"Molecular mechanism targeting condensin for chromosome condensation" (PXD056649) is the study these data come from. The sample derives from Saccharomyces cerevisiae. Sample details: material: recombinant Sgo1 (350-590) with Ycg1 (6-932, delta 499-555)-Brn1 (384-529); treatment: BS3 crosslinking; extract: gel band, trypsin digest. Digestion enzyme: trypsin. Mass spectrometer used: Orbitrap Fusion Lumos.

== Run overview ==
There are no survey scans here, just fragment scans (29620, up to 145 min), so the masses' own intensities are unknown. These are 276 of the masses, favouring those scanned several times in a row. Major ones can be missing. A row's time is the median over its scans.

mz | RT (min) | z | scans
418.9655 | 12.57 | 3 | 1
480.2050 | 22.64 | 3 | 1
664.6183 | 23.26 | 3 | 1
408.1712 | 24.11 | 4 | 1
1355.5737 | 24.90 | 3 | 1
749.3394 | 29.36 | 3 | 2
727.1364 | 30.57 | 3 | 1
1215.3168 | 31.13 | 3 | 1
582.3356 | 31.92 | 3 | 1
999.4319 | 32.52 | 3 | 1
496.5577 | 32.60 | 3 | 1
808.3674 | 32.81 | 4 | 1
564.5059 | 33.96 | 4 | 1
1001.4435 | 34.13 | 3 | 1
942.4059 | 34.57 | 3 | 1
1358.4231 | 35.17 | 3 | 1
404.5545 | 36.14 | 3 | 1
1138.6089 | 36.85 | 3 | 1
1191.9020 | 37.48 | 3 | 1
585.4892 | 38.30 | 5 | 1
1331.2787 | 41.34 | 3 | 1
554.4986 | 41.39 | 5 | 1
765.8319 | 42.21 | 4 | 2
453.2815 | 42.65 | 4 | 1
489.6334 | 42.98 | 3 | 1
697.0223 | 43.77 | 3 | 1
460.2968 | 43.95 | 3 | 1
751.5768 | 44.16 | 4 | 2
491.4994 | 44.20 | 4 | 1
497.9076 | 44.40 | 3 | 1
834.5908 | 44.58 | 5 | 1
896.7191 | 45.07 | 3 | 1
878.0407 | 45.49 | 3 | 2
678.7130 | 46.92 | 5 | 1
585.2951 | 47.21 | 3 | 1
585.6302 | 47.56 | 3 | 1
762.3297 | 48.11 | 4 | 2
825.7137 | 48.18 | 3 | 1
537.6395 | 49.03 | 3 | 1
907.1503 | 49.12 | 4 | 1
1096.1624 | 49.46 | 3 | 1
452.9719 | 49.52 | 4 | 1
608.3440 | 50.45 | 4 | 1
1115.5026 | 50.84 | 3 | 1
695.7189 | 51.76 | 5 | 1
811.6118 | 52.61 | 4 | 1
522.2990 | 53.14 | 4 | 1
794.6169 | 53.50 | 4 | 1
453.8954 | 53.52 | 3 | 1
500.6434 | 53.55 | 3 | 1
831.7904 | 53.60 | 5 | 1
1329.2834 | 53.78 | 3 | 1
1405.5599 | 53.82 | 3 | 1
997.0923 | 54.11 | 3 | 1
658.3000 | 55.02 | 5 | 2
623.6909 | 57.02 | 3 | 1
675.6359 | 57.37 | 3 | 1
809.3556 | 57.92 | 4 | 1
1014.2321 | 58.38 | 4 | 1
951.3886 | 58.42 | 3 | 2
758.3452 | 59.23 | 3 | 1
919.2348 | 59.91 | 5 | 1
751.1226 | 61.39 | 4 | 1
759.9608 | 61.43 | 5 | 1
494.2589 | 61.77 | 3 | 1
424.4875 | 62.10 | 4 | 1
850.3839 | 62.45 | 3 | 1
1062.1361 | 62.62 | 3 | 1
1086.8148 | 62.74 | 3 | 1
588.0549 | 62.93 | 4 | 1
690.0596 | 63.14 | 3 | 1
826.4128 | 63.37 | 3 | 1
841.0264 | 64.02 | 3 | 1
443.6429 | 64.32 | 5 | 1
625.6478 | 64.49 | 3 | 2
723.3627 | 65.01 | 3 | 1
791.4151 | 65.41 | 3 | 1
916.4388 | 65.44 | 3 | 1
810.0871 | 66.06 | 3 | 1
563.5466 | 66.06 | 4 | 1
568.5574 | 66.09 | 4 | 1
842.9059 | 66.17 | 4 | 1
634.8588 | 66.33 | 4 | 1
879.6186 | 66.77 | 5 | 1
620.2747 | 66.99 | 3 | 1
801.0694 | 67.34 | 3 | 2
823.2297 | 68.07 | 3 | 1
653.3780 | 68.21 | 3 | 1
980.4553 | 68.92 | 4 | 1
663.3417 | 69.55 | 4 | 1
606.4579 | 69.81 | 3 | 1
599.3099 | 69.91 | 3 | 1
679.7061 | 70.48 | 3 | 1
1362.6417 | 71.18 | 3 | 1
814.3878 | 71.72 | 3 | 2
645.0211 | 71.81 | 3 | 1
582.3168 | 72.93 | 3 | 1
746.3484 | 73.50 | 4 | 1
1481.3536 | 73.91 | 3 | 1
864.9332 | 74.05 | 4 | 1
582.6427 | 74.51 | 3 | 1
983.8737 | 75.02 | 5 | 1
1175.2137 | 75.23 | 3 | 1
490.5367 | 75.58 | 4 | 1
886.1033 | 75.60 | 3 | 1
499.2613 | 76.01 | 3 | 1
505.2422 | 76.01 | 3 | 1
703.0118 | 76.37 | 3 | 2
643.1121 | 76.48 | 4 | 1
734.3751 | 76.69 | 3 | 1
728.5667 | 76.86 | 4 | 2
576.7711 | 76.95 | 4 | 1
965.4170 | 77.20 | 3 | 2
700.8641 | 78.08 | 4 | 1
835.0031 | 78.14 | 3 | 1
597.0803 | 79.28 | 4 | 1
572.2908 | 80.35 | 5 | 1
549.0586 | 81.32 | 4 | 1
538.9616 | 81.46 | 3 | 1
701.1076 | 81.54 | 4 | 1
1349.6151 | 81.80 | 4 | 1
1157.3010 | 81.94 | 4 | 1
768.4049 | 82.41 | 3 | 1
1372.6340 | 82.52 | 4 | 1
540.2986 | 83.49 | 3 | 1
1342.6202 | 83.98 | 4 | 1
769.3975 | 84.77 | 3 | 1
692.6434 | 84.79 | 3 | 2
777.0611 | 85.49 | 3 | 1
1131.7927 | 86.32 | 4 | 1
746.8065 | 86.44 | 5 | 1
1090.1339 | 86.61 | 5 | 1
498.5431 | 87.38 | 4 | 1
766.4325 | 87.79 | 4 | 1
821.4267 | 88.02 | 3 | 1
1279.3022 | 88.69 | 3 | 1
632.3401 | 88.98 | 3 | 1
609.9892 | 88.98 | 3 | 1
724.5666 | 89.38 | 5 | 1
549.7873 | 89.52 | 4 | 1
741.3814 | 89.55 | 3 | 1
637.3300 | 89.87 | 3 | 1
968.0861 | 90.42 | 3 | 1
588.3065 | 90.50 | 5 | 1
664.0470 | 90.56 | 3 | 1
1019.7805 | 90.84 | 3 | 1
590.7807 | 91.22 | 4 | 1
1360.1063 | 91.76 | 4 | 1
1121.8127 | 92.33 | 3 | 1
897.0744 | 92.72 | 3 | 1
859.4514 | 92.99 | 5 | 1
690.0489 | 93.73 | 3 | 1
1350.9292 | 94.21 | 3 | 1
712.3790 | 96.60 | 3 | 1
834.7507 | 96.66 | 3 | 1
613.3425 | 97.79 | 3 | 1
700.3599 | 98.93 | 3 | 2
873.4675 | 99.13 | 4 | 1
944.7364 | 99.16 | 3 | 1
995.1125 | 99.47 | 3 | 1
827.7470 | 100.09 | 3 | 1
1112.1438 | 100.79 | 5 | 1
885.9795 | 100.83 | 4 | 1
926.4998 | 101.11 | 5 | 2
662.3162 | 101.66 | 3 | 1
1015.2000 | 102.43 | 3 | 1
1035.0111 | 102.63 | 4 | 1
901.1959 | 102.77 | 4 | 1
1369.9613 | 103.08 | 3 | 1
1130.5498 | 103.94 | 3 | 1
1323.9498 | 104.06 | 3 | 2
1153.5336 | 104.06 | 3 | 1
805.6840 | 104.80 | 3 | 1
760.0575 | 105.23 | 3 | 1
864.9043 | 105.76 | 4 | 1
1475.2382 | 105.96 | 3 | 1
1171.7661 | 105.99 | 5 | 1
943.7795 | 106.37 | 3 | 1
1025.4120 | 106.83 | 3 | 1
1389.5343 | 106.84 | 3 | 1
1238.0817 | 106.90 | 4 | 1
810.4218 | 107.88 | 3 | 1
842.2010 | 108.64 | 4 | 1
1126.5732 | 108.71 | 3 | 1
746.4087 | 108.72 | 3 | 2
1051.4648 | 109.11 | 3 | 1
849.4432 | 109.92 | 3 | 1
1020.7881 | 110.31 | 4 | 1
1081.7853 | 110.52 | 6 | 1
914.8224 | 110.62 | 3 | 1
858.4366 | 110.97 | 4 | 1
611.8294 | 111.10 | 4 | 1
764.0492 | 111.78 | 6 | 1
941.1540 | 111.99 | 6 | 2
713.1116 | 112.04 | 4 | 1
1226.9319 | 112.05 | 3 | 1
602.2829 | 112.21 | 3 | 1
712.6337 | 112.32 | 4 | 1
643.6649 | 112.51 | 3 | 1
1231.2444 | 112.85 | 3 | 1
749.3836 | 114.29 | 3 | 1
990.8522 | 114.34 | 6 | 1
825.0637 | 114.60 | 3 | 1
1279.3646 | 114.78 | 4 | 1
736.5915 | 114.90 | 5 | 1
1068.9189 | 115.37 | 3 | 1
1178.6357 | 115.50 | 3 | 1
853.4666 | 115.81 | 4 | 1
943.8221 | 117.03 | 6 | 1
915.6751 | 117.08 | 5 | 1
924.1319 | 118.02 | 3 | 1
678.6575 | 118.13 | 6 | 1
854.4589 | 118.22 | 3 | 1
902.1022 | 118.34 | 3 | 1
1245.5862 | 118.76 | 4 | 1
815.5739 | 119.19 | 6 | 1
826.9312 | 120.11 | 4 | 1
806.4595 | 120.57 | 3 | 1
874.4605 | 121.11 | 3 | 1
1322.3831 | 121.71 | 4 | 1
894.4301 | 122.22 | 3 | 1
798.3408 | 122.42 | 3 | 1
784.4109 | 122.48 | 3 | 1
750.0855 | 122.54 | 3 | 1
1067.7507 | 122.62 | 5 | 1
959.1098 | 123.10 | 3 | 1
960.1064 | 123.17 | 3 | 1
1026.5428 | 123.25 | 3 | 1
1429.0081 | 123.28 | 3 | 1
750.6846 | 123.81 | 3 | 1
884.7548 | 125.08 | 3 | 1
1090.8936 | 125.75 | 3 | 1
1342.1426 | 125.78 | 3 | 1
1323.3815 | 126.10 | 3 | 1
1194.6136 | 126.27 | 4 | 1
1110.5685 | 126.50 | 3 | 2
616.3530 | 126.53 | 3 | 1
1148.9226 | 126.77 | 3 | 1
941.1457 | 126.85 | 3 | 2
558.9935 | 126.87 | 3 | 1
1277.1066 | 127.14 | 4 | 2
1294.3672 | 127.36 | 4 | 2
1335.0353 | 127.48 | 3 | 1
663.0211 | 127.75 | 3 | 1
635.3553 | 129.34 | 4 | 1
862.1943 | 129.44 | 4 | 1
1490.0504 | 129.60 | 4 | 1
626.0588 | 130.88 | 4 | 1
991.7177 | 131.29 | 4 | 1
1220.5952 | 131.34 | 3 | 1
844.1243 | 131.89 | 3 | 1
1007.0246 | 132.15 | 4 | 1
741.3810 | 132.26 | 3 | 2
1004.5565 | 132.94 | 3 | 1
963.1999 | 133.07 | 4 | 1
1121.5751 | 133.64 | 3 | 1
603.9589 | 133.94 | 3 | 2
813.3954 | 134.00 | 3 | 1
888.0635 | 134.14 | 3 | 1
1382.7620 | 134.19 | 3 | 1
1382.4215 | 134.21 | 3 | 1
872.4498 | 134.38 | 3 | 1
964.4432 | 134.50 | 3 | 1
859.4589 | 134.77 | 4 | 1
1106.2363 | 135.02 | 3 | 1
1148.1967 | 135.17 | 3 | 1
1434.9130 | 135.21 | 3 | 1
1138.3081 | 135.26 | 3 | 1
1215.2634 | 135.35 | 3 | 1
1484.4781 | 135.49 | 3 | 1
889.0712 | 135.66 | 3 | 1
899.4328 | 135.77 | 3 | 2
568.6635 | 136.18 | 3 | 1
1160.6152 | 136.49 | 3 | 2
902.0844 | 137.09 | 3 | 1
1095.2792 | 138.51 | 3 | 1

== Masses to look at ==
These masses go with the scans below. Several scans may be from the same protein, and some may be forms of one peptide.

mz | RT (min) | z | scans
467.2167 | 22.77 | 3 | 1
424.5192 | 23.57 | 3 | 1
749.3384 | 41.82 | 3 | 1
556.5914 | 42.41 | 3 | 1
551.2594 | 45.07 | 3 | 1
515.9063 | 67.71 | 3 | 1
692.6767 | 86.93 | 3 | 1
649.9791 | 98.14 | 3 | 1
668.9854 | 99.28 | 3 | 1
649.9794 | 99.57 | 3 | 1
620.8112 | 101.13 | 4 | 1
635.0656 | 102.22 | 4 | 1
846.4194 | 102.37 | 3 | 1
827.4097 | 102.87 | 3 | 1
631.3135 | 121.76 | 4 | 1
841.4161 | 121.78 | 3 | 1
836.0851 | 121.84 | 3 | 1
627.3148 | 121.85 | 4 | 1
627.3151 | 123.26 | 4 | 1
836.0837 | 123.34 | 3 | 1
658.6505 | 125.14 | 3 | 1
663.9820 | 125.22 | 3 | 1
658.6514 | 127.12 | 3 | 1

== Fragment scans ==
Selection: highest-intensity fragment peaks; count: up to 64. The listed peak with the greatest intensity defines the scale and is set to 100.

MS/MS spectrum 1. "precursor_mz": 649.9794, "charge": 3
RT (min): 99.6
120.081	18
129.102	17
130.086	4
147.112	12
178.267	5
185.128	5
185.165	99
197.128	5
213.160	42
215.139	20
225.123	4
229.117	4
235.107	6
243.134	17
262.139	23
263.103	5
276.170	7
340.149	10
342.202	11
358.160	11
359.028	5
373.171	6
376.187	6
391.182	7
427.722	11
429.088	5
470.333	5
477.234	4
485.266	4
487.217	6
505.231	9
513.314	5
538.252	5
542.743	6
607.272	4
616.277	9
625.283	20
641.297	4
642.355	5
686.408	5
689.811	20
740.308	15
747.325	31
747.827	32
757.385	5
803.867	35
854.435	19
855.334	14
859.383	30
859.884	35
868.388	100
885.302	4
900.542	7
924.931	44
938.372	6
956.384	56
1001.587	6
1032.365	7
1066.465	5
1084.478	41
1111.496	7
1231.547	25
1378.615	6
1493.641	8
Marked peaks:
  147.112 y1
  262.139 y2
  391.182 y3
  538.252 y4
  625.283 y5
  740.308 y6
  855.334 y7
  956.384 y8
  1084.478 y9
  542.743 y9++
  1231.547 y10
  616.277 y10++
  1378.615 y11
  689.811 y11++
  1493.641 y12
  747.325 y12++
  803.867 y13++
  868.388 y14++
  924.931 y15++
  213.160 b2
  342.202 b3
  129.102 y1-H2O
  130.086 y1-NH3
  373.171 y3-H2O
  607.272 y5-H2O
  938.372 y8-H2O
  1066.465 y9-H2O
  859.383 y14-H2O++
  185.165 a2
  215.139 internal LE-CO
  225.123 internal LE-H2O
  229.117 internal ID
  235.107 internal SF
  243.134 internal LE
  263.103 internal DF
  276.170 internal FK
  340.149 internal EID-H2O
  358.160 internal EID
  376.187 internal IDF
  505.231 internal EIDF
  120.081 Imm-F
  747.827 y12++ M+1
  859.884 y14-H2O++ M+1
Candidate sequences:
  VLEIDFFKTDDSFEDK (prob. 0.99)
From: Condensin complex subunit 2 (BRN1, P38170)

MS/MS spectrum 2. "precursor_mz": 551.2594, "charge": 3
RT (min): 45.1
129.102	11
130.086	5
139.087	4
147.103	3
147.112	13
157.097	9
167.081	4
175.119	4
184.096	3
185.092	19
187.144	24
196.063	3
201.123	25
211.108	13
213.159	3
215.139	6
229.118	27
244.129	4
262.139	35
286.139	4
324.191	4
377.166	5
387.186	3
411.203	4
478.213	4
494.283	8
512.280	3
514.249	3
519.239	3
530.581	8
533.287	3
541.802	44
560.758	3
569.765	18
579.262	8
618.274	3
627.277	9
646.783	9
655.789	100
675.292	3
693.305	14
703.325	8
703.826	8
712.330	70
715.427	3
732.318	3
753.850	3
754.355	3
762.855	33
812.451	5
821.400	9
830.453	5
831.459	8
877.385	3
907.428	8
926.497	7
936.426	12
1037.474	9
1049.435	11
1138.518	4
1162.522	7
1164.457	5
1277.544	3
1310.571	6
Marked peaks:
  147.112 y1
  262.139 y2
  377.166 y3
  478.213 y4
  579.262 y5
  693.305 y6
  821.400 y7
  411.203 y7++
  936.426 y8
  1037.474 y9
  519.239 y9++
  1138.518 y10
  569.765 y10++
  627.277 y11++
  1310.571 y12
  655.789 y12++
  712.330 y13++
  762.855 y14++
  229.118 b2
  514.249 b5
  129.102 y1-H2O
  130.086 y1-NH3
  244.129 y2-H2O
  675.292 y6-H2O
  560.758 y10-H2O++
  618.274 y11-H2O++
  646.783 y12-H2O++
  703.325 y13-H2O++
  753.850 y14-H2O++
  211.108 b2-H2O
  324.191 b3-H2O
  201.123 a2
  187.144 internal TI-CO
  215.139 internal TI
  286.139 internal IGD
  387.186 internal TIGD
  703.826 y13-H2O++ M+1
  754.355 y14-H2O++ M+1
Candidate sequences:
  [Delta:H(2)C(2)]-TTIGDTTDKNTTDDK (prob. 0.80)
From: Condensin complex subunit 2 (BRN1, P38170), if the peptide is right

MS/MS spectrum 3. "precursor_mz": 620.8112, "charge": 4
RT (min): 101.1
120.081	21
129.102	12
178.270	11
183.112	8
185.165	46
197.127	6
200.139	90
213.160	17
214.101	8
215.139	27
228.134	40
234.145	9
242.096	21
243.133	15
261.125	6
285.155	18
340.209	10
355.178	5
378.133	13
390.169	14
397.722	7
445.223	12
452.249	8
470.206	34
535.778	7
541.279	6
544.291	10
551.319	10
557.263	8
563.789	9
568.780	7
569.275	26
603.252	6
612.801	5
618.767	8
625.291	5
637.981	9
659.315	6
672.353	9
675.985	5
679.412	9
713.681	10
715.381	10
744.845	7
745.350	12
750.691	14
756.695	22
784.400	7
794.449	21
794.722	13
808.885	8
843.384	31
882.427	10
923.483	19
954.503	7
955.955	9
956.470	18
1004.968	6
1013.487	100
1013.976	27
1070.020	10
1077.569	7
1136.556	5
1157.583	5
Compared with scan 1, this peptide measures about 532.30 Da heavier. The peaks in common include that scan's b2. Shifted by that mass, divided by the ion's charge: scan 1's y1 to 679.412 (y6 here), y2 to 794.449 (y7 here), y3 to 923.483 (y8 here), y5 to 1157.583 (y10 here), y9++ to 808.885 (y14++ here).
Marked peaks:
  234.145 y2
  452.249 y4
  551.319 y5
  679.412 y6
  340.209 y6++
  794.449 y7
  397.722 y7++
  923.483 y8
  535.778 y9++
  1157.583 y10
  744.845 y13++
  808.885 y14++
  882.427 y15++
  955.955 y16++
  1013.487 y17++
  675.985 y17+++
  1070.020 y18++
  713.681 y18+++
  756.695 y19+++
  213.160 b2
  129.102 y1-H2O
  1004.968 y17-NH3++
  185.165 a2
  215.139 internal LE-CO
  243.133 internal LE
  120.081 Imm-F
  745.350 y13++ M+1
Candidate sequences:
  VLEIDFFKTDDSFEDKVFASK (prob. 0.99)
From: Condensin complex subunit 2 (BRN1, P38170)

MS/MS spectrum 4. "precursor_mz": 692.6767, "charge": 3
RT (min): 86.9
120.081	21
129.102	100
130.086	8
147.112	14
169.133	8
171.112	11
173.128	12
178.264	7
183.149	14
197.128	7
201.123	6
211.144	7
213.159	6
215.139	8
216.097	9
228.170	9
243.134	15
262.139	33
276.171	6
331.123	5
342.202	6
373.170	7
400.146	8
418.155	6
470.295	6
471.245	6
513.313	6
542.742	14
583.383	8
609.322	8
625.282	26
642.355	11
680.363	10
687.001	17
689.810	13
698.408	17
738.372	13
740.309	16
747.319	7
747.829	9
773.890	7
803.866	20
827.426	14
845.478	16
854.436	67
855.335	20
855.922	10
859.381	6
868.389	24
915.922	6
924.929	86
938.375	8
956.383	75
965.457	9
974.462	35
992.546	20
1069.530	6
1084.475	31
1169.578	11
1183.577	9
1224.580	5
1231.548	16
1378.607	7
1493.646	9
Against scan 1, this peptide measures about 128.09 Da heavier. The peaks in common include scan 1's y10, y11, y11++, y12, y12++, y13++, y14++ and y15++. Moved by the same mass: scan 1's b3 to 470.295 (b4 here).
Marked peaks:
  147.112 y1
  262.139 y2
  625.282 y5
  740.309 y6
  855.335 y7
  956.383 y8
  1084.475 y9
  542.742 y9++
  1231.548 y10
  1378.607 y11
  689.810 y11++
  1493.646 y12
  747.319 y12++
  803.866 y13++
  868.389 y14++
  924.929 y15++
  974.462 y16++
  228.170 b2
  470.295 b4
  583.383 b5
  698.408 b6
  845.478 b7
  992.546 b8
  965.457 b16++
  129.102 y1-H2O
  130.086 y1-NH3
  373.170 y3-H2O
  938.375 y8-H2O
  859.381 y14-H2O++
  915.922 y15-H2O++
  211.144 b2-NH3
  687.001 precursor-NH3+++
  213.159 internal VL
  215.139 internal LE-CO
  243.134 internal LE
  276.171 internal FK
  342.202 internal VLE
  471.245 internal LEID
  120.081 Imm-F
Candidate sequences:
  KVLEIDFFKTDDSFEDK (prob. 0.99)
From: Condensin complex subunit 2 (BRN1, P38170)

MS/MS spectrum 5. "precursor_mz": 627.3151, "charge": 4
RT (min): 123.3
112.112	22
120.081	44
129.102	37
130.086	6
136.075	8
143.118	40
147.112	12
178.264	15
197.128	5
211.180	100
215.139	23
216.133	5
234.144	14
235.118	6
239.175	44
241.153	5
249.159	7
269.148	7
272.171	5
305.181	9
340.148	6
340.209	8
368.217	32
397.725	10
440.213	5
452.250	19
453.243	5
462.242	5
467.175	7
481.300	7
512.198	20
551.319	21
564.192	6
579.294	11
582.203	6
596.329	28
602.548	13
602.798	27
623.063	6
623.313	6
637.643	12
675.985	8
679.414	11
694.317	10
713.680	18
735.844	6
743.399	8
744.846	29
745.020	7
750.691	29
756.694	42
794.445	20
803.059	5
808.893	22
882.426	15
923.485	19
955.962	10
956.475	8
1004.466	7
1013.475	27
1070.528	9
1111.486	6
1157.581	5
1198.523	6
Compared with scan 3, the neutral mass is about 26.02 Da heavier. Shared peaks include that scan's y13++, y14++, y15++, y16++, y17++, y17+++, y18+++ and y19+++. Shifted by that mass: scan 3's b2 to 239.175.
Marked peaks:
  147.112 y1
  234.144 y2
  305.181 y3
  452.250 y4
  551.319 y5
  679.414 y6
  340.209 y6++
  794.445 y7
  397.725 y7++
  923.485 y8
  462.242 y8++
  1157.581 y10
  579.294 y10++
  694.317 y12++
  744.846 y13++
  808.893 y14++
  882.426 y15++
  955.962 y16++
  637.643 y16+++
  1013.475 y17++
  675.985 y17+++
  713.680 y18+++
  756.694 y19+++
  239.175 b2
  368.217 b3
  481.300 b4
  596.329 b5
  743.399 b6
  129.102 y1-H2O
  130.086 y1-NH3
  216.133 y2-H2O
  453.243 y8-H2O++
  735.844 y13-H2O++
  1004.466 y17-H2O++
  211.180 a2
  623.063 precursor-NH3++++
  120.081 Imm-F
  623.313 precursor-NH3++++ M+1
Candidate sequences:
  [Delta:H(2)C(2)]-VLEIDFFKTDDSFEDKVFASK (prob. 0.80)
From: Condensin complex subunit 2 (BRN1, P38170), if the peptide is right

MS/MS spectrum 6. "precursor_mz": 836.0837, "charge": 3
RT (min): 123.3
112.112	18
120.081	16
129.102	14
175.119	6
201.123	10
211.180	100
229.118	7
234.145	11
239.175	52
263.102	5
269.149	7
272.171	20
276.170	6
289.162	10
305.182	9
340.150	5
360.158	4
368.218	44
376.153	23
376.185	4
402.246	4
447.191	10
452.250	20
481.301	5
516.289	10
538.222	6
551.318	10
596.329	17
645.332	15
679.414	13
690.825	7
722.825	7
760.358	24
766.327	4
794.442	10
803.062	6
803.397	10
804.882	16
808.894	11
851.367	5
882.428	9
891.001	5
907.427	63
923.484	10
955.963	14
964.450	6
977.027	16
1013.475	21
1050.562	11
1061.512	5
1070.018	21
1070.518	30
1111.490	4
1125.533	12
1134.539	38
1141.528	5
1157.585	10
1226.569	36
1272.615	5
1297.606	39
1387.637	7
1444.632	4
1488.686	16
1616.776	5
Against scan 3, the neutral mass is about 26.01 Da heavier. Recurring here: that scan's y7, y8, y10, y14++, y15++, y16++, y17++ and y18++. Shifted by that mass: scan 3's b2 to 239.175.
Marked peaks:
  234.145 y2
  305.182 y3
  452.250 y4
  551.318 y5
  679.414 y6
  794.442 y7
  923.484 y8
  1157.585 y10
  1272.615 y11
  1387.637 y12
  1488.686 y13
  1616.776 y14
  808.894 y14++
  882.428 y15++
  955.963 y16++
  1013.475 y17++
  1070.018 y18++
  1134.539 y19++
  239.175 b2
  368.218 b3
  481.301 b4
  596.329 b5
  129.102 y1-H2O
  1061.512 y18-NH3++
  1125.533 y19-H2O++
  211.180 a2
  201.123 internal ID-CO
  229.118 internal ID
  263.102 internal DF
  276.170 internal FK
  376.185 internal IDF
  120.081 Imm-F
  1070.518 y18++ M+1
Candidate sequences:
  [Delta:H(2)C(2)]-VLEIDFFKTDDSFEDKVFASK (prob. 0.80)
From: Condensin complex subunit 2 (BRN1, P38170), if the peptide is right

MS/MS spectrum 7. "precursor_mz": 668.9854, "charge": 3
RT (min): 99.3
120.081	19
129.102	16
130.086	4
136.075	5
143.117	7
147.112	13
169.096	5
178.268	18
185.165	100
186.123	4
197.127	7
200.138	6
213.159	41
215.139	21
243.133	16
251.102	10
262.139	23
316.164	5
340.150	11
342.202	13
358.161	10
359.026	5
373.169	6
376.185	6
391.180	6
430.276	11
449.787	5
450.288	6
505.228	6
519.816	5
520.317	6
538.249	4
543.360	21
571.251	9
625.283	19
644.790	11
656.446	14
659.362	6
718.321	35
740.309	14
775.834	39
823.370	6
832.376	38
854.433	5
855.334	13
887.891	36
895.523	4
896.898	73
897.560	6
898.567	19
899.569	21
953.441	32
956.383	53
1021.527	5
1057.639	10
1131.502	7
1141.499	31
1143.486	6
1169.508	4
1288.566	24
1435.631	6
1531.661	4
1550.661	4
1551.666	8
Against scan 1, the neutral mass is about 57.02 Da heavier. Recurring here: scan 1's y1, y2, y3, y4, y5, y6, y7 and y8. Shifted by that mass, divided by the ion's charge: scan 1's y9 to 1141.499, y9++ to 571.251, y10 to 1288.566, y10++ to 644.790, y11 to 1435.631.
Marked peaks:
  147.112 y1
  262.139 y2
  391.180 y3
  538.249 y4
  625.283 y5
  740.309 y6
  855.334 y7
  956.383 y8
  1141.499 y9
  571.251 y9++
  1288.566 y10
  644.790 y10++
  1435.631 y11
  718.321 y11++
  1550.661 y12
  775.834 y12++
  832.376 y13++
  896.898 y14++
  953.441 y15++
  213.159 b2
  342.202 b3
  129.102 y1-H2O
  130.086 y1-NH3
  373.169 y3-H2O
  823.370 y13-H2O++
  887.891 y14-H2O++
  185.165 a2
  215.139 internal LE-CO
  243.133 internal LE
  340.150 internal EID-H2O
  358.161 internal EID
  376.185 internal IDF
  505.228 internal EIDF
  120.081 Imm-F
  1551.666 y12 M+1
Candidate sequences:
  VLEIDFFK[Carbamidomethyl]TDDSFEDK (prob. 0.90)
From: Condensin complex subunit 2 (BRN1, P38170)

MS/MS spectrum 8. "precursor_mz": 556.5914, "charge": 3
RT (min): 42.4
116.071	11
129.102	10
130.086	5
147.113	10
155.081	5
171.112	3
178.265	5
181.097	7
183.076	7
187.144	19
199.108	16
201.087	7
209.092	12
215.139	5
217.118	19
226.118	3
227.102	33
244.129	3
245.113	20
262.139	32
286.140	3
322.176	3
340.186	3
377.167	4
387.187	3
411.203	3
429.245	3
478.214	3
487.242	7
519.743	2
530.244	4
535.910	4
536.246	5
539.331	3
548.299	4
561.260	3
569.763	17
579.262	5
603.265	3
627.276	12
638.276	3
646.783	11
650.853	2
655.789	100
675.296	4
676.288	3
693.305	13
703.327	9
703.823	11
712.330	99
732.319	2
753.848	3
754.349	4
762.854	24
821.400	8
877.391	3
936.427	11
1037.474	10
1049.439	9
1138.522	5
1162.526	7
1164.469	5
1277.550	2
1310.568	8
Marked peaks:
  147.113 y1
  262.139 y2
  377.167 y3
  478.214 y4
  579.262 y5
  693.305 y6
  821.400 y7
  411.203 y7++
  936.427 y8
  1037.474 y9
  1138.522 y10
  569.763 y10++
  627.276 y11++
  1310.568 y12
  655.789 y12++
  712.330 y13++
  762.854 y14++
  245.113 b2
  530.244 b5
  703.823 b13++
  129.102 y1-H2O
  130.086 y1-NH3
  244.129 y2-H2O
  675.296 y6-H2O
  646.783 y12-H2O++
  703.327 y13-H2O++
  753.848 y14-H2O++
  227.102 b2-H2O
  340.186 b3-H2O
  536.246 b10-H2O++
  116.071 a1
  217.118 a2
  171.112 internal IG
  187.144 internal TI-CO
  215.139 internal TI
  286.140 internal IGD
  387.187 internal TIGD
  754.349 y14-H2O++ M+1
Candidate sequences:
  [Acetyl]-TTIGDTTDKNTTDDK (prob. 0.75)
From: Condensin complex subunit 2 (BRN1, P38170), if the peptide is right

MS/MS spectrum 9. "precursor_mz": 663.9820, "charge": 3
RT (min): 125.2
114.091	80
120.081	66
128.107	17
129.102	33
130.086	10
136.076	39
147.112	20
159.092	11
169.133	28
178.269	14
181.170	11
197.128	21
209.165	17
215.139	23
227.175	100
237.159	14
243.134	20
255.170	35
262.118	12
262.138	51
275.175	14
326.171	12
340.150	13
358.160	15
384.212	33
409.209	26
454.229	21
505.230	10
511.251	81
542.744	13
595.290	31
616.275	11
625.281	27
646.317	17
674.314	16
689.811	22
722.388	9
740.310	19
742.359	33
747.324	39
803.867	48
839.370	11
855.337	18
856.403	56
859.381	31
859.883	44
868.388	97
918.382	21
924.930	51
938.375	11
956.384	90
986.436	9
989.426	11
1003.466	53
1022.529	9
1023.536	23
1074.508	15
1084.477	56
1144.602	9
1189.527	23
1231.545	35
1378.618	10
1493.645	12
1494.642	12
Marked peaks:
  147.112 y1
  262.138 y2
  625.281 y5
  740.310 y6
  855.337 y7
  956.384 y8
  1084.477 y9
  542.744 y9++
  1231.545 y10
  616.275 y10++
  1378.618 y11
  689.811 y11++
  1493.645 y12
  747.324 y12++
  803.867 y13++
  868.388 y14++
  924.930 y15++
  255.170 b2
  384.212 b3
  129.102 y1-H2O
  130.086 y1-NH3
  938.375 y8-H2O
  859.381 y14-H2O++
  859.883 y14-NH3++
  237.159 b2-H2O
  114.091 a1
  227.175 a2
  215.139 internal LE-CO
  243.134 internal LE
  340.150 internal EID-H2O
  358.160 internal EID
  505.230 internal EIDF
  120.081 Imm-F
  1494.642 y12 M+1
Candidate sequences:
  [Acetyl]-VLEIDFFKTDDSFEDK (prob. 0.45)
From: Condensin complex subunit 2 (BRN1, P38170), if the peptide is right

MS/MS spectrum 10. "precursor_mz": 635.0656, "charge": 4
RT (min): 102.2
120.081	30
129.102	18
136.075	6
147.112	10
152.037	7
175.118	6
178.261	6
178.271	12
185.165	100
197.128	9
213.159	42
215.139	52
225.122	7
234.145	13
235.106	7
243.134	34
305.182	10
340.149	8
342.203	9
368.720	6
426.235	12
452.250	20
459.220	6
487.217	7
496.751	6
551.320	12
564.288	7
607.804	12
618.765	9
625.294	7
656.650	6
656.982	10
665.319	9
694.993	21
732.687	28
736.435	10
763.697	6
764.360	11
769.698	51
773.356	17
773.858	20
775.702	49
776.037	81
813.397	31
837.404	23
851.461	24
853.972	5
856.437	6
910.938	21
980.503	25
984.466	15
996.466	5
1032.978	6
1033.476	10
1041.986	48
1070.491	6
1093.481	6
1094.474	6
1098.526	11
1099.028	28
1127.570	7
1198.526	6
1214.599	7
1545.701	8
Compared with scan 3, this peptide measures about 57.02 Da heavier. Recurring here: scan 3's b2, y2, y4 and y5. Moved by the same mass, divided by the ion's charge: scan 3's y6 to 736.435, y6++ to 368.720, y7 to 851.461, y7++ to 426.235, y8 to 980.503.
Marked peaks:
  147.112 y1
  234.145 y2
  305.182 y3
  452.250 y4
  551.320 y5
  736.435 y6
  368.720 y6++
  851.461 y7
  426.235 y7++
  980.503 y8
  1127.570 y9
  564.288 y9++
  1214.599 y10
  607.804 y10++
  665.319 y11++
  1545.701 y13
  773.356 y13++
  837.404 y14++
  910.938 y15++
  984.466 y16++
  656.650 y16+++
  1041.986 y17++
  694.993 y17+++
  1098.526 y18++
  732.687 y18+++
  775.702 y19+++
  813.397 y20+++
  213.159 b2
  342.203 b3
  129.102 y1-H2O
  1032.978 y17-H2O++
  1033.476 y17-NH3++
  185.165 a2
  215.139 internal LE-CO
  225.122 internal LE-H2O
  235.106 internal SF
  243.134 internal LE
  120.081 Imm-F
  656.982 y16+++ M+1
  773.858 y13++ M+1
  776.037 y19+++ M+1
  1099.028 y18++ M+1
Candidate sequences:
  VLEIDFFKTDDSFEDK[Carbamidomethyl]VFASK (prob. 0.90)
From: Condensin complex subunit 2 (BRN1, P38170)

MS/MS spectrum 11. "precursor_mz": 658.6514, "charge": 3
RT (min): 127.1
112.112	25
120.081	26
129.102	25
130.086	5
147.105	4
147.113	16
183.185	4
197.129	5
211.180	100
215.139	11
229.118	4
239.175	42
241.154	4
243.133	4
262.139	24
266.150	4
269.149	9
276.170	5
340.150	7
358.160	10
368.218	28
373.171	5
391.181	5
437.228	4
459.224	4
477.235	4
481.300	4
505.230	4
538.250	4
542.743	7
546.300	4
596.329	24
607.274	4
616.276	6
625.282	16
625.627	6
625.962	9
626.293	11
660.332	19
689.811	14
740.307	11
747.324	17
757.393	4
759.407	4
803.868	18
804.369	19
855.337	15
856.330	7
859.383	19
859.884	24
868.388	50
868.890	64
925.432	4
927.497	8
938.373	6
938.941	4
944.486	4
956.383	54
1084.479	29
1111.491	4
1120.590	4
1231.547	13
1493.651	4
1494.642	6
Against scan 1, the neutral mass is about 26.02 Da heavier. Shared peaks include that scan's y9++, y10, y10++, y11++, y12, y12++, y13++ and y14++. Moved by the same mass: scan 1's b2 to 239.175, b3 to 368.218.
Marked peaks:
  147.113 y1
  262.139 y2
  391.181 y3
  538.250 y4
  625.282 y5
  740.307 y6
  855.337 y7
  956.383 y8
  1084.479 y9
  542.743 y9++
  1231.547 y10
  616.276 y10++
  689.811 y11++
  1493.651 y12
  747.324 y12++
  803.868 y13++
  868.388 y14++
  239.175 b2
  368.218 b3
  481.300 b4
  596.329 b5
  129.102 y1-H2O
  130.086 y1-NH3
  373.171 y3-H2O
  607.274 y5-H2O
  938.373 y8-H2O
  859.383 y14-H2O++
  211.180 a2
  215.139 internal LE-CO
  229.118 internal ID
  243.133 internal LE
  276.170 internal FK
  340.150 internal EID-H2O
  358.160 internal EID
  505.230 internal EIDF
  120.081 Imm-F
  804.369 y13++ M+1
  859.884 y14-H2O++ M+1
  868.890 y14++ M+1
  1494.642 y12 M+1
Candidate sequences:
  [Delta:H(2)C(2)]-VLEIDFFKTDDSFEDK (prob. 0.75)
From: Condensin complex subunit 2 (BRN1, P38170), if the peptide is right

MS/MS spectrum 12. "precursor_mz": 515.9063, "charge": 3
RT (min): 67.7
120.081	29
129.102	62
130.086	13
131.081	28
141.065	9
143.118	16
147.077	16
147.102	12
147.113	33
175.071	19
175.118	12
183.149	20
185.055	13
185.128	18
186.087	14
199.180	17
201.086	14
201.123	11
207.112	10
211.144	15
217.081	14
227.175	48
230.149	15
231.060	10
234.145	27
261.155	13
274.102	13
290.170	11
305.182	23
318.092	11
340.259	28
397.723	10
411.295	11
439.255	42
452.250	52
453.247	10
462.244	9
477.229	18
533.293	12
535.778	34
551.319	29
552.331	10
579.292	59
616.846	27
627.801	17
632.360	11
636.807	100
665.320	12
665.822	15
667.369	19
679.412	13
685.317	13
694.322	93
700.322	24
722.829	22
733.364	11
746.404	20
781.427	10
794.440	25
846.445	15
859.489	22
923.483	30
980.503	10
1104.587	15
Marked peaks:
  147.113 y1
  234.145 y2
  305.182 y3
  452.250 y4
  551.319 y5
  679.412 y6
  794.440 y7
  397.723 y7++
  923.483 y8
  462.244 y8++
  535.778 y9++
  579.292 y10++
  636.807 y11++
  722.829 y12++
  274.102 b2
  129.102 y1-H2O
  130.086 y1-NH3
  627.801 y11-H2O++
  120.081 Imm-F
Candidate sequences:
  TD[Carbamidomethyl]DSFEDKVFASK (prob. 0.50)
  TDD[Carbamidomethyl]SFEDKVFASK (prob. 0.15)
From: Condensin complex subunit 2 (BRN1, P38170), if the peptide is right

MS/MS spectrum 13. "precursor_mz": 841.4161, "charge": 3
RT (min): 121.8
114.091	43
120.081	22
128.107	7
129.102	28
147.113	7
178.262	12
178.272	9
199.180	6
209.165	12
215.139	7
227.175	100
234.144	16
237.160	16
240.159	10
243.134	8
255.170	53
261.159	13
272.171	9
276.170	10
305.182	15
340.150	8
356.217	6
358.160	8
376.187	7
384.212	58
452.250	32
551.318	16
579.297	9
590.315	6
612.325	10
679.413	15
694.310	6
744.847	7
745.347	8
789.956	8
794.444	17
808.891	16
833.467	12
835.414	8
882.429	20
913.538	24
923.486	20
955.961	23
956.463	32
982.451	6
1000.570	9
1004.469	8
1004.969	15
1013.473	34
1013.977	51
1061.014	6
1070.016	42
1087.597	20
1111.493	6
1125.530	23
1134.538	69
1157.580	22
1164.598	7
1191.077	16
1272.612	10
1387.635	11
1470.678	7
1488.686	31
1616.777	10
Relative to scan 3, the neutral mass is about 42.01 Da heavier. Shared peaks include that scan's y8, y10, y13++, y14++, y15++, y16++, y17++ and y18++. Moved by the same mass: scan 3's b2 to 255.170.
Marked peaks:
  147.113 y1
  234.144 y2
  305.182 y3
  452.250 y4
  551.318 y5
  679.413 y6
  794.444 y7
  923.486 y8
  1157.580 y10
  579.297 y10++
  1272.612 y11
  1387.635 y12
  1488.686 y13
  744.847 y13++
  1616.777 y14
  808.891 y14++
  882.429 y15++
  955.961 y16++
  1013.473 y17++
  1070.016 y18++
  1134.538 y19++
  1191.077 y20++
  255.170 b2
  384.212 b3
  612.325 b5
  129.102 y1-H2O
  1470.678 y13-H2O
  1004.469 y17-H2O++
  1004.969 y17-NH3++
  1061.014 y18-H2O++
  1125.530 y19-H2O++
  237.160 b2-H2O
  114.091 a1
  227.175 a2
  356.217 a3
  835.414 precursor-H2O+++
  215.139 internal LE-CO
  243.134 internal LE
  276.170 internal FK
  340.150 internal EID-H2O
  358.160 internal EID
  376.187 internal IDF
  120.081 Imm-F
  745.347 y13++ M+1
  956.463 y16++ M+1
  1013.977 y17++ M+1
Candidate sequences:
  [Acetyl]-VLEIDFFKTDDSFEDKVFASK (prob. 0.75)
From: Condensin complex subunit 2 (BRN1, P38170), if the peptide is right

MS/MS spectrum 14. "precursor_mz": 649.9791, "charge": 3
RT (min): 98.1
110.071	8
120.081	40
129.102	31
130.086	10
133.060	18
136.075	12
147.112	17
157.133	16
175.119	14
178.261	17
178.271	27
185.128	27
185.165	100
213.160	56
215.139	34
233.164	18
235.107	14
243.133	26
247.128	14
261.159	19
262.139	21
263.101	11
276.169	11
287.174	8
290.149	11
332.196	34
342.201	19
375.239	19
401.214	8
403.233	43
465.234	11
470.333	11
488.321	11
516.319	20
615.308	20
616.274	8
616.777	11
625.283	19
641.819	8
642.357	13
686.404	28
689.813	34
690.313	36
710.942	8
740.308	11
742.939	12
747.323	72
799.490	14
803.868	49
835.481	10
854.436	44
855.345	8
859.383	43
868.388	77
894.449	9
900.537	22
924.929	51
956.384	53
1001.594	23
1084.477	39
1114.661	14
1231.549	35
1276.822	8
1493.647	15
The same precursor as scan 1. Recurring here: scan 1's y10, y10++, y11++, y12, y12++, y13++, y14++ and y15++.
Marked peaks:
  147.112 y1
  262.139 y2
  625.283 y5
  740.308 y6
  956.384 y8
  1084.477 y9
  1231.549 y10
  616.274 y10++
  689.813 y11++
  1493.647 y12
  747.323 y12++
  803.868 y13++
  868.388 y14++
  924.929 y15++
  213.160 b2
  342.201 b3
  129.102 y1-H2O
  130.086 y1-NH3
  859.383 y14-H2O++
  185.165 a2
  215.139 internal LE-CO
  235.107 internal SF
  243.133 internal LE
  263.101 internal DF
  276.169 internal FK
  120.081 Imm-F
  616.777 y10++ M+1
  690.313 y11++ M+1
Candidate sequences:
  VLEIDFFKTDDSFEDK (prob. 0.99)
From: Condensin complex subunit 2 (BRN1, P38170)

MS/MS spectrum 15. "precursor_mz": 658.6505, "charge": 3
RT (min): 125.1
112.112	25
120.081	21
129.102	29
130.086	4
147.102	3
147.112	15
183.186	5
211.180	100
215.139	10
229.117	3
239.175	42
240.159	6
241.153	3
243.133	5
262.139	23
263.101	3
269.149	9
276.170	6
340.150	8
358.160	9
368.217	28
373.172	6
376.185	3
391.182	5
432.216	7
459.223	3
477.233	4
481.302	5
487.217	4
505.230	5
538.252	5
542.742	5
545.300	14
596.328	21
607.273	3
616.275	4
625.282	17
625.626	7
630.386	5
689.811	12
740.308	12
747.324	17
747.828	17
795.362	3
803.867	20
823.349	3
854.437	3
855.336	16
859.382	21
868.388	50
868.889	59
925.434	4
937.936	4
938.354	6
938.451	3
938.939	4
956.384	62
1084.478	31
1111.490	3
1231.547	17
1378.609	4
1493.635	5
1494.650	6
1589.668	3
Relative to scan 1, this peptide measures about 26.01 Da heavier. Shared peaks include scan 1's y10, y10++, y11, y11++, y12, y12++, y13++ and y14++. Moved by the same mass: that scan's b2 to 239.175, b3 to 368.217.
Marked peaks:
  147.112 y1
  262.139 y2
  391.182 y3
  538.252 y4
  625.282 y5
  740.308 y6
  855.336 y7
  956.384 y8
  1084.478 y9
  542.742 y9++
  1231.547 y10
  616.275 y10++
  1378.609 y11
  689.811 y11++
  1493.635 y12
  747.324 y12++
  803.867 y13++
  868.388 y14++
  239.175 b2
  368.217 b3
  481.302 b4
  596.328 b5
  129.102 y1-H2O
  130.086 y1-NH3
  373.172 y3-H2O
  607.273 y5-H2O
  859.382 y14-H2O++
  211.180 a2
  215.139 internal LE-CO
  229.117 internal ID
  243.133 internal LE
  263.101 internal DF
  276.170 internal FK
  340.150 internal EID-H2O
  358.160 internal EID
  376.185 internal IDF
  505.230 internal EIDF
  120.081 Imm-F
  747.828 y12++ M+1
  868.889 y14++ M+1
  1494.650 y12 M+1
Candidate sequences:
  [Delta:H(2)C(2)]-VLEIDFFKTDDSFEDK (prob. 0.60)
From: Condensin complex subunit 2 (BRN1, P38170), if the peptide is right

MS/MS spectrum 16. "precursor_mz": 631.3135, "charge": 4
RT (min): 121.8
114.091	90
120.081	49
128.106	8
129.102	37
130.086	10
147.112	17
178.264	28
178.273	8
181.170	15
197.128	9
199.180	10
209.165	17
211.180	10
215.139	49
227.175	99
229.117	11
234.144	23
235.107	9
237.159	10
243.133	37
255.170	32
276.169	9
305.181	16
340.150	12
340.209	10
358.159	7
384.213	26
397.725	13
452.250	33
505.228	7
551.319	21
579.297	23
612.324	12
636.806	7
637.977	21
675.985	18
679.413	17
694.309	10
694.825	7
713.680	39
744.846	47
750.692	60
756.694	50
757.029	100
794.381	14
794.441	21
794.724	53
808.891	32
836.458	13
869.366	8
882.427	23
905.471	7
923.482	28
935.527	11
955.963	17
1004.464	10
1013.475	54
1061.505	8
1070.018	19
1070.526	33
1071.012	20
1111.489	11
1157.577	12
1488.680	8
Compared with scan 3, this peptide measures about 42.01 Da heavier. Shared peaks include scan 3's y14++, y15++, y16++, y17++, y17+++, y18++, y18+++ and y19+++. Moved by the same mass: that scan's b2 to 255.170.
Marked peaks:
  147.112 y1
  234.144 y2
  305.181 y3
  452.250 y4
  551.319 y5
  679.413 y6
  340.209 y6++
  794.441 y7
  397.725 y7++
  923.482 y8
  1157.577 y10
  579.297 y10++
  636.806 y11++
  1488.680 y13
  744.846 y13++
  808.891 y14++
  882.427 y15++
  955.963 y16++
  1013.475 y17++
  675.985 y17+++
  1070.018 y18++
  713.680 y18+++
  756.694 y19+++
  255.170 b2
  384.213 b3
  612.324 b5
  129.102 y1-H2O
  130.086 y1-NH3
  905.471 y8-H2O
  1004.464 y17-H2O++
  1061.505 y18-NH3++
  237.159 b2-H2O
  114.091 a1
  227.175 a2
  215.139 internal LE-CO
  229.117 internal ID
  235.107 internal SF
  243.133 internal LE
  276.169 internal FK
  340.150 internal EID-H2O
  358.159 internal EID
  505.228 internal EIDF
  120.081 Imm-F
  757.029 y19+++ M+1
  1070.526 y18++ M+1
Candidate sequences:
  [Acetyl]-VLEIDFFKTDDSFEDKVFASK (prob. 0.70)
From: Condensin complex subunit 2 (BRN1, P38170), if the peptide is right

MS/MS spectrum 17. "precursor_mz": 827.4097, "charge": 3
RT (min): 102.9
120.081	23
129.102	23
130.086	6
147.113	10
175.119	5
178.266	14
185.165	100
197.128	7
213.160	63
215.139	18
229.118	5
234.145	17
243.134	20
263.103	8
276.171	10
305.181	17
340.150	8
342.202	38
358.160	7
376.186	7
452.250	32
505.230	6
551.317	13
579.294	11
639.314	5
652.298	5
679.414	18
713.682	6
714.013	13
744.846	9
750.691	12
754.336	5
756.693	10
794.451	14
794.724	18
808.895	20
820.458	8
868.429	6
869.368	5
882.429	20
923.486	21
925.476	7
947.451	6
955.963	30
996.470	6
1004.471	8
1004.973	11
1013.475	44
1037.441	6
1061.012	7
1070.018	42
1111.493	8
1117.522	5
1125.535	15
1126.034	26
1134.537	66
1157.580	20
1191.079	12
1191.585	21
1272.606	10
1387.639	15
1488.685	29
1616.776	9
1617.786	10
Same neutral mass as scan 3, in a different charge state, but 2 min later. The peaks in common include that scan's y13++, y14++, y15++, y16++, y17++, y18++, y18+++ and y19+++.
Marked peaks:
  147.113 y1
  234.145 y2
  305.181 y3
  452.250 y4
  551.317 y5
  679.414 y6
  923.486 y8
  1157.580 y10
  579.294 y10++
  1272.606 y11
  1387.639 y12
  1488.685 y13
  744.846 y13++
  1616.776 y14
  808.895 y14++
  882.429 y15++
  955.963 y16++
  1013.475 y17++
  1070.018 y18++
  713.682 y18+++
  1134.537 y19++
  756.693 y19+++
  1191.079 y20++
  213.160 b2
  342.202 b3
  129.102 y1-H2O
  130.086 y1-NH3
  947.451 y16-NH3++
  1004.471 y17-H2O++
  1061.012 y18-H2O++
  1125.535 y19-H2O++
  1126.034 y19-NH3++
  1191.585 b10-NH3
  185.165 a2
  215.139 internal LE-CO
  229.118 internal ID
  243.134 internal LE
  263.103 internal DF
  276.171 internal FK
  340.150 internal EID-H2O
  358.160 internal EID
  376.186 internal IDF
  505.230 internal EIDF
  120.081 Imm-F
  714.013 y18+++ M+1
  1004.973 y17-H2O++ M+1
  1617.786 y14 M+1
Candidate sequences:
  VLEIDFFKTDDSFEDKVFASK (prob. 0.99)
From: Condensin complex subunit 2 (BRN1, P38170)

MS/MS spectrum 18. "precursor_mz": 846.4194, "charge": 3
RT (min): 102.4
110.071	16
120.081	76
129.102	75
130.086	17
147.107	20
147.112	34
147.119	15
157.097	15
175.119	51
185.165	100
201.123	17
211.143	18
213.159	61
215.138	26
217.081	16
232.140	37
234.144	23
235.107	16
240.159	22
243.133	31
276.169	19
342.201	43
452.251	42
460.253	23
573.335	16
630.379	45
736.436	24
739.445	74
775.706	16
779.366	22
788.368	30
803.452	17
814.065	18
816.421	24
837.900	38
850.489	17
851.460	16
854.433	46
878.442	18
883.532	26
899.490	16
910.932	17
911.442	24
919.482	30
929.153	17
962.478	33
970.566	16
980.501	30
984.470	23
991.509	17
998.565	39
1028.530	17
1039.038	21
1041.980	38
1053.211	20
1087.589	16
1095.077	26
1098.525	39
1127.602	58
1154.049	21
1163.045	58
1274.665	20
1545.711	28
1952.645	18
The same neutral mass as scan 10, in a different charge state and at about the same time. Recurring here: that scan's y6, y7, y8, y13, y15++, y16++, y17++ and y18++.
Marked peaks:
  147.112 y1
  234.144 y2
  452.251 y4
  736.436 y6
  851.460 y7
  980.501 y8
  1545.711 y13
  910.932 y15++
  984.470 y16++
  1041.980 y17++
  1098.525 y18++
  1163.045 y19++
  213.159 b2
  342.201 b3
  779.366 b13++
  129.102 y1-H2O
  130.086 y1-NH3
  1154.049 y19-H2O++
  185.165 a2
  120.081 Imm-F
  911.442 y15++ M+1
Candidate sequences:
  VLEIDFFKTDDSFEDK[Carbamidomethyl]VFASK (prob. 0.70)
From: Condensin complex subunit 2 (BRN1, P38170), if the peptide is right

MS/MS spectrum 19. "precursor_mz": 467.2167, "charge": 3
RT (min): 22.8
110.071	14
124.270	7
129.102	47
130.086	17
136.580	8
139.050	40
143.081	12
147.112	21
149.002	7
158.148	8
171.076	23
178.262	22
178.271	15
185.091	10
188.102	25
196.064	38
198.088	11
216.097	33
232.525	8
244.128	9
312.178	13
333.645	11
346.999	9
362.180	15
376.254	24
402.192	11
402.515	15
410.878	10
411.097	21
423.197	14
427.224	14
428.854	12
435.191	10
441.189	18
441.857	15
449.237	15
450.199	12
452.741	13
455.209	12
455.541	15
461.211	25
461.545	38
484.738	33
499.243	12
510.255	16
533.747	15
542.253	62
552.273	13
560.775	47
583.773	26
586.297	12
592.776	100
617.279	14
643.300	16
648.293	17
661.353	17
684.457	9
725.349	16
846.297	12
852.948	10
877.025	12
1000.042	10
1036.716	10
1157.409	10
Marked peaks:
  147.112 y1
  376.254 y3
  725.349 y6
  427.224 y7++
  484.738 y8++
  542.253 y9++
  592.776 y10++
  643.300 y11++
  216.097 b2
  129.102 y1-H2O
  130.086 y1-NH3
  661.353 y6-CH4SO
  452.741 y8-CH4SO++
  510.255 y9-CH4SO++
  560.775 y10-CH4SO++
  583.773 y10-H2O++
  198.088 b2-H2O
  188.102 a2
  461.211 precursor-H2O+++
  461.545 precursor-NH3+++
Candidate sequences:
  NTTDDKSM[Oxidation]DTKK (prob. 0.99)
From: Condensin complex subunit 2 (BRN1, P38170)

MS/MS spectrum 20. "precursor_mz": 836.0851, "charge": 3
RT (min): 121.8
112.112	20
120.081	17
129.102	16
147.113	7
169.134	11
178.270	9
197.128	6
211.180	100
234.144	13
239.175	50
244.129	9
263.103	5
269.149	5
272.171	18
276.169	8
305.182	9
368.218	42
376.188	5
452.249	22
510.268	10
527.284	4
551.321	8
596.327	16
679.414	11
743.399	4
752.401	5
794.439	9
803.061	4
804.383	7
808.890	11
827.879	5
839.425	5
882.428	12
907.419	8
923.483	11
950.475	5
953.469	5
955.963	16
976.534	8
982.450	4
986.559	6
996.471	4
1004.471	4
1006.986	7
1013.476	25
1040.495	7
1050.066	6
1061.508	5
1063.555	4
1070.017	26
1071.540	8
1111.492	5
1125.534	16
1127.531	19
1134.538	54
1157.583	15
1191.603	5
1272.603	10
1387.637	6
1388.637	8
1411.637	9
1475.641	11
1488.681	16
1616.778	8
Against scan 3, this peptide measures about 26.02 Da heavier. The peaks in common include that scan's y7, y8, y10, y14++, y15++, y16++, y17++ and y18++. Shifted by that mass: scan 3's b2 to 239.175.
Marked peaks:
  147.113 y1
  234.144 y2
  305.182 y3
  452.249 y4
  551.321 y5
  679.414 y6
  794.439 y7
  923.483 y8
  1157.583 y10
  1272.603 y11
  1387.637 y12
  1488.681 y13
  1616.778 y14
  808.890 y14++
  882.428 y15++
  955.963 y16++
  1013.476 y17++
  1070.017 y18++
  1134.538 y19++
  239.175 b2
  368.218 b3
  596.327 b5
  743.399 b6
  129.102 y1-H2O
  1004.471 y17-H2O++
  1061.508 y18-NH3++
  1125.534 y19-H2O++
  211.180 a2
  244.129 internal DK
  263.103 internal DF
  276.169 internal FK
  376.188 internal IDF
  120.081 Imm-F
  1388.637 y12 M+1
Candidate sequences:
  [Delta:H(2)C(2)]-VLEIDFFKTDDSFEDKVFASK (prob. 0.80)
From: Condensin complex subunit 2 (BRN1, P38170), if the peptide is right

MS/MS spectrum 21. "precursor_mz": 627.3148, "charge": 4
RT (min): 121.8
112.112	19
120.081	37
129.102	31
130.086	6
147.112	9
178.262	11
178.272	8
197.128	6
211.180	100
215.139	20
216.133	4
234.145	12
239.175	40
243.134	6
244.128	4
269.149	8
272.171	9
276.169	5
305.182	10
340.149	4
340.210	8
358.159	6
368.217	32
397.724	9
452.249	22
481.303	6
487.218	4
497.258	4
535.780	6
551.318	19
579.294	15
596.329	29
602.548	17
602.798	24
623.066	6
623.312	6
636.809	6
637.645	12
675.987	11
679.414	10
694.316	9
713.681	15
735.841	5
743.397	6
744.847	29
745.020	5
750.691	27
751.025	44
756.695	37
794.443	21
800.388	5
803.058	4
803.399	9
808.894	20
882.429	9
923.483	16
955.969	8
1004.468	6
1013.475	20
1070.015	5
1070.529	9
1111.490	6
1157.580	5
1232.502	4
Compared with scan 3, this peptide measures about 26.01 Da heavier. The peaks in common include that scan's y14++, y15++, y16++, y17++, y17+++, y18++, y18+++ and y19+++. Shifted by that mass: that scan's b2 to 239.175.
Marked peaks:
  147.112 y1
  234.145 y2
  305.182 y3
  452.249 y4
  551.318 y5
  679.414 y6
  340.210 y6++
  794.443 y7
  397.724 y7++
  923.483 y8
  535.780 y9++
  1157.580 y10
  579.294 y10++
  636.809 y11++
  694.316 y12++
  744.847 y13++
  808.894 y14++
  882.429 y15++
  955.969 y16++
  637.645 y16+++
  1013.475 y17++
  675.987 y17+++
  1070.015 y18++
  713.681 y18+++
  756.695 y19+++
  239.175 b2
  368.217 b3
  481.303 b4
  596.329 b5
  743.397 b6
  129.102 y1-H2O
  130.086 y1-NH3
  216.133 y2-H2O
  735.841 y13-H2O++
  800.388 y14-NH3++
  1004.468 y17-H2O++
  211.180 a2
  215.139 internal LE-CO
  243.134 internal LE
  244.128 internal DK
  276.169 internal FK
  340.149 internal EID-H2O
  358.159 internal EID
  120.081 Imm-F
Candidate sequences:
  [Delta:H(2)C(2)]-VLEIDFFKTDDSFEDKVFASK (prob. 0.80)
From: Condensin complex subunit 2 (BRN1, P38170), if the peptide is right

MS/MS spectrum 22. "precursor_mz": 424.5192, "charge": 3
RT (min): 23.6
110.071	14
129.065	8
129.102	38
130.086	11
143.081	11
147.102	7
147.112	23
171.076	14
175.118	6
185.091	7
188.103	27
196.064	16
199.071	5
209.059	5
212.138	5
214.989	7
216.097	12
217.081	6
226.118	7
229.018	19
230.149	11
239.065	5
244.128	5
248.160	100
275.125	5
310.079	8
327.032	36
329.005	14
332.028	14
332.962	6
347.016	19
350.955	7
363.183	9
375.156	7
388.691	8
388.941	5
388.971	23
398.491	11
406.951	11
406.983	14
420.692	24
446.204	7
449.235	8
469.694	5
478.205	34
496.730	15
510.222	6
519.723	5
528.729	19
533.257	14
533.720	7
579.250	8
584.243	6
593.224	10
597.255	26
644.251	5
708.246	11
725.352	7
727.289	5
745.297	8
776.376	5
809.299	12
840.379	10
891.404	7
Compared with scan 19, this peptide measures about 128.09 Da lighter. The peaks in common include scan 19's b2 and y1. Shifted by that mass, divided by the ion's charge: that scan's y3 to 248.160 (y2 here), y6 to 597.255 (y5 here), y8++ to 420.692 (y7++ here), y9++ to 478.205 (y8++ here), y10++ to 528.729 (y9++ here).
Marked peaks:
  147.112 y1
  248.160 y2
  363.183 y3
  510.222 y4
  597.255 y5
  725.352 y6
  840.379 y7
  420.692 y7++
  478.205 y8++
  528.729 y9++
  579.250 y10++
  216.097 b2
  129.102 y1-H2O
  130.086 y1-NH3
  230.149 y2-H2O
  533.257 y5-CH4SO
  776.376 y7-CH4SO
  388.691 y7-CH4SO++
  891.404 y8-CH4SO
  446.204 y8-CH4SO++
  469.694 y8-NH3++
  496.730 y9-CH4SO++
  519.723 y9-H2O++
  199.071 b2-NH3
  745.297 b7-NH3
  188.103 a2
  217.081 internal TD
  244.128 internal DK
Candidate sequences:
  NTTDDKSM[Oxidation]DTK (prob. 0.99)
From: Condensin complex subunit 2 (BRN1, P38170)

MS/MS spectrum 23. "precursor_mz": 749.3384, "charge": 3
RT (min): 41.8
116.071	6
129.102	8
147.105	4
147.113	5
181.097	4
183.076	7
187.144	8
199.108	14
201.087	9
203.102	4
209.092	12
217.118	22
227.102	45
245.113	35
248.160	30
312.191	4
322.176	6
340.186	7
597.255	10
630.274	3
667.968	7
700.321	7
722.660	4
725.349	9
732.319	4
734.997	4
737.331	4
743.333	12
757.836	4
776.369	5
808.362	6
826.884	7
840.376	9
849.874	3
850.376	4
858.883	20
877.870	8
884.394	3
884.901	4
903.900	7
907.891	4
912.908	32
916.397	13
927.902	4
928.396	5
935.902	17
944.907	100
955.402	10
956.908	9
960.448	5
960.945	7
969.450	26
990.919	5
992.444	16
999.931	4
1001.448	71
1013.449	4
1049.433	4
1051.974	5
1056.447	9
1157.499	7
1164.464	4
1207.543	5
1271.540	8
Against scan 22, this peptide measures about 974.46 Da heavier. Shared peaks include scan 22's y1, y2, y5, y6 and y7.
Marked peaks:
  147.113 y1
  248.160 y2
  597.255 y5
  725.349 y6
  840.376 y7
  955.402 y8
  1056.447 y9
  1157.499 y10
  1271.540 y11
  700.321 y12++
  757.836 y13++
  808.362 y14++
  858.883 y15++
  916.397 y16++
  944.907 y17++
  630.274 y17+++
  1001.448 y18++
  667.968 y18+++
  1051.974 y19++
  245.113 b2
  999.931 b18++
  129.102 y1-H2O
  1207.543 y11-CH4SO
  826.884 y15-CH4SO++
  849.874 y15-H2O++
  850.376 y15-NH3++
  884.394 y16-CH4SO++
  907.891 y16-NH3++
  912.908 y17-CH4SO++
  935.902 y17-H2O++
  969.450 y18-CH4SO++
  992.444 y18-H2O++
  227.102 b2-H2O
  340.186 b3-H2O
  990.919 b18-H2O++
  116.071 a1
  217.118 a2
  743.333 precursor-H2O+++
  203.102 internal TT
  884.901 y16-CH4SO++ M+1
Candidate sequences:
  [Acetyl]-TTIGDTTDKNTTDDKSM[Oxidation]DTK (prob. 0.85)
From: Condensin complex subunit 2 (BRN1, P38170)

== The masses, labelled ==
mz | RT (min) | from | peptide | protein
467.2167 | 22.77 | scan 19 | NTTDDKSM[Oxidation]DTKK | BRN1
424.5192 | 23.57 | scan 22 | NTTDDKSM[Oxidation]DTK | BRN1
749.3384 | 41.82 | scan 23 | [Acetyl]-TTIGDTTDKNTTDDKSM[Oxidation]DTK | BRN1
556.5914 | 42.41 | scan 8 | [Acetyl]-TTIGDTTDKNTTDDK (uncertain) | BRN1, if the peptide is right
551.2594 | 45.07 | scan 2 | [Delta:H(2)C(2)]-TTIGDTTDKNTTDDK (uncertain) | BRN1, if the peptide is right
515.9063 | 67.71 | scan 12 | TD[Carbamidomethyl]DSFEDKVFASK (only a guess) | BRN1, if the peptide is right
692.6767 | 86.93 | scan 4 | KVLEIDFFKTDDSFEDK | BRN1
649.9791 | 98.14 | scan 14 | VLEIDFFKTDDSFEDK | BRN1
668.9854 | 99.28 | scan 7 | VLEIDFFK[Carbamidomethyl]TDDSFEDK | BRN1
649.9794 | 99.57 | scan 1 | VLEIDFFKTDDSFEDK | BRN1
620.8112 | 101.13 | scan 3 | VLEIDFFKTDDSFEDKVFASK | BRN1
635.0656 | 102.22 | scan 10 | VLEIDFFKTDDSFEDK[Carbamidomethyl]VFASK | BRN1
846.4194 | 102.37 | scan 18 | VLEIDFFKTDDSFEDK[Carbamidomethyl]VFASK (uncertain) | BRN1, if the peptide is right
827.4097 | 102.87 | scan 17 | VLEIDFFKTDDSFEDKVFASK | BRN1
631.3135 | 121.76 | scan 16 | [Acetyl]-VLEIDFFKTDDSFEDKVFASK (uncertain) | BRN1, if the peptide is right
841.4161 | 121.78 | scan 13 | [Acetyl]-VLEIDFFKTDDSFEDKVFASK (uncertain) | BRN1, if the peptide is right
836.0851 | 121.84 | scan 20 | [Delta:H(2)C(2)]-VLEIDFFKTDDSFEDKVFASK (uncertain) | BRN1, if the peptide is right
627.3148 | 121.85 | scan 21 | [Delta:H(2)C(2)]-VLEIDFFKTDDSFEDKVFASK (uncertain) | BRN1, if the peptide is right
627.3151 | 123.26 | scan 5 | [Delta:H(2)C(2)]-VLEIDFFKTDDSFEDKVFASK (uncertain) | BRN1, if the peptide is right
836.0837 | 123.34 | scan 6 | [Delta:H(2)C(2)]-VLEIDFFKTDDSFEDKVFASK (uncertain) | BRN1, if the peptide is right
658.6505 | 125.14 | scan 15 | [Delta:H(2)C(2)]-VLEIDFFKTDDSFEDK (uncertain) | BRN1, if the peptide is right
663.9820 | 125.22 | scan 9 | [Acetyl]-VLEIDFFKTDDSFEDK (only a guess) | BRN1, if the peptide is right
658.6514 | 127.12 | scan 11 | [Delta:H(2)C(2)]-VLEIDFFKTDDSFEDK (uncertain) | BRN1, if the peptide is right

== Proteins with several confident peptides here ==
- Scans 1, 3, 4, 7, 10, 14, 17, 19, 22 and 23: 6 peptides of Condensin complex subunit 2 (BRN1, P38170). These scans cover residues 431-451 and 457-478 of its 754 residues. Scans 2, 5, 6, 8, 9, 11, 12, 13, 15, 16, 18, 20 and 21 may belong here too.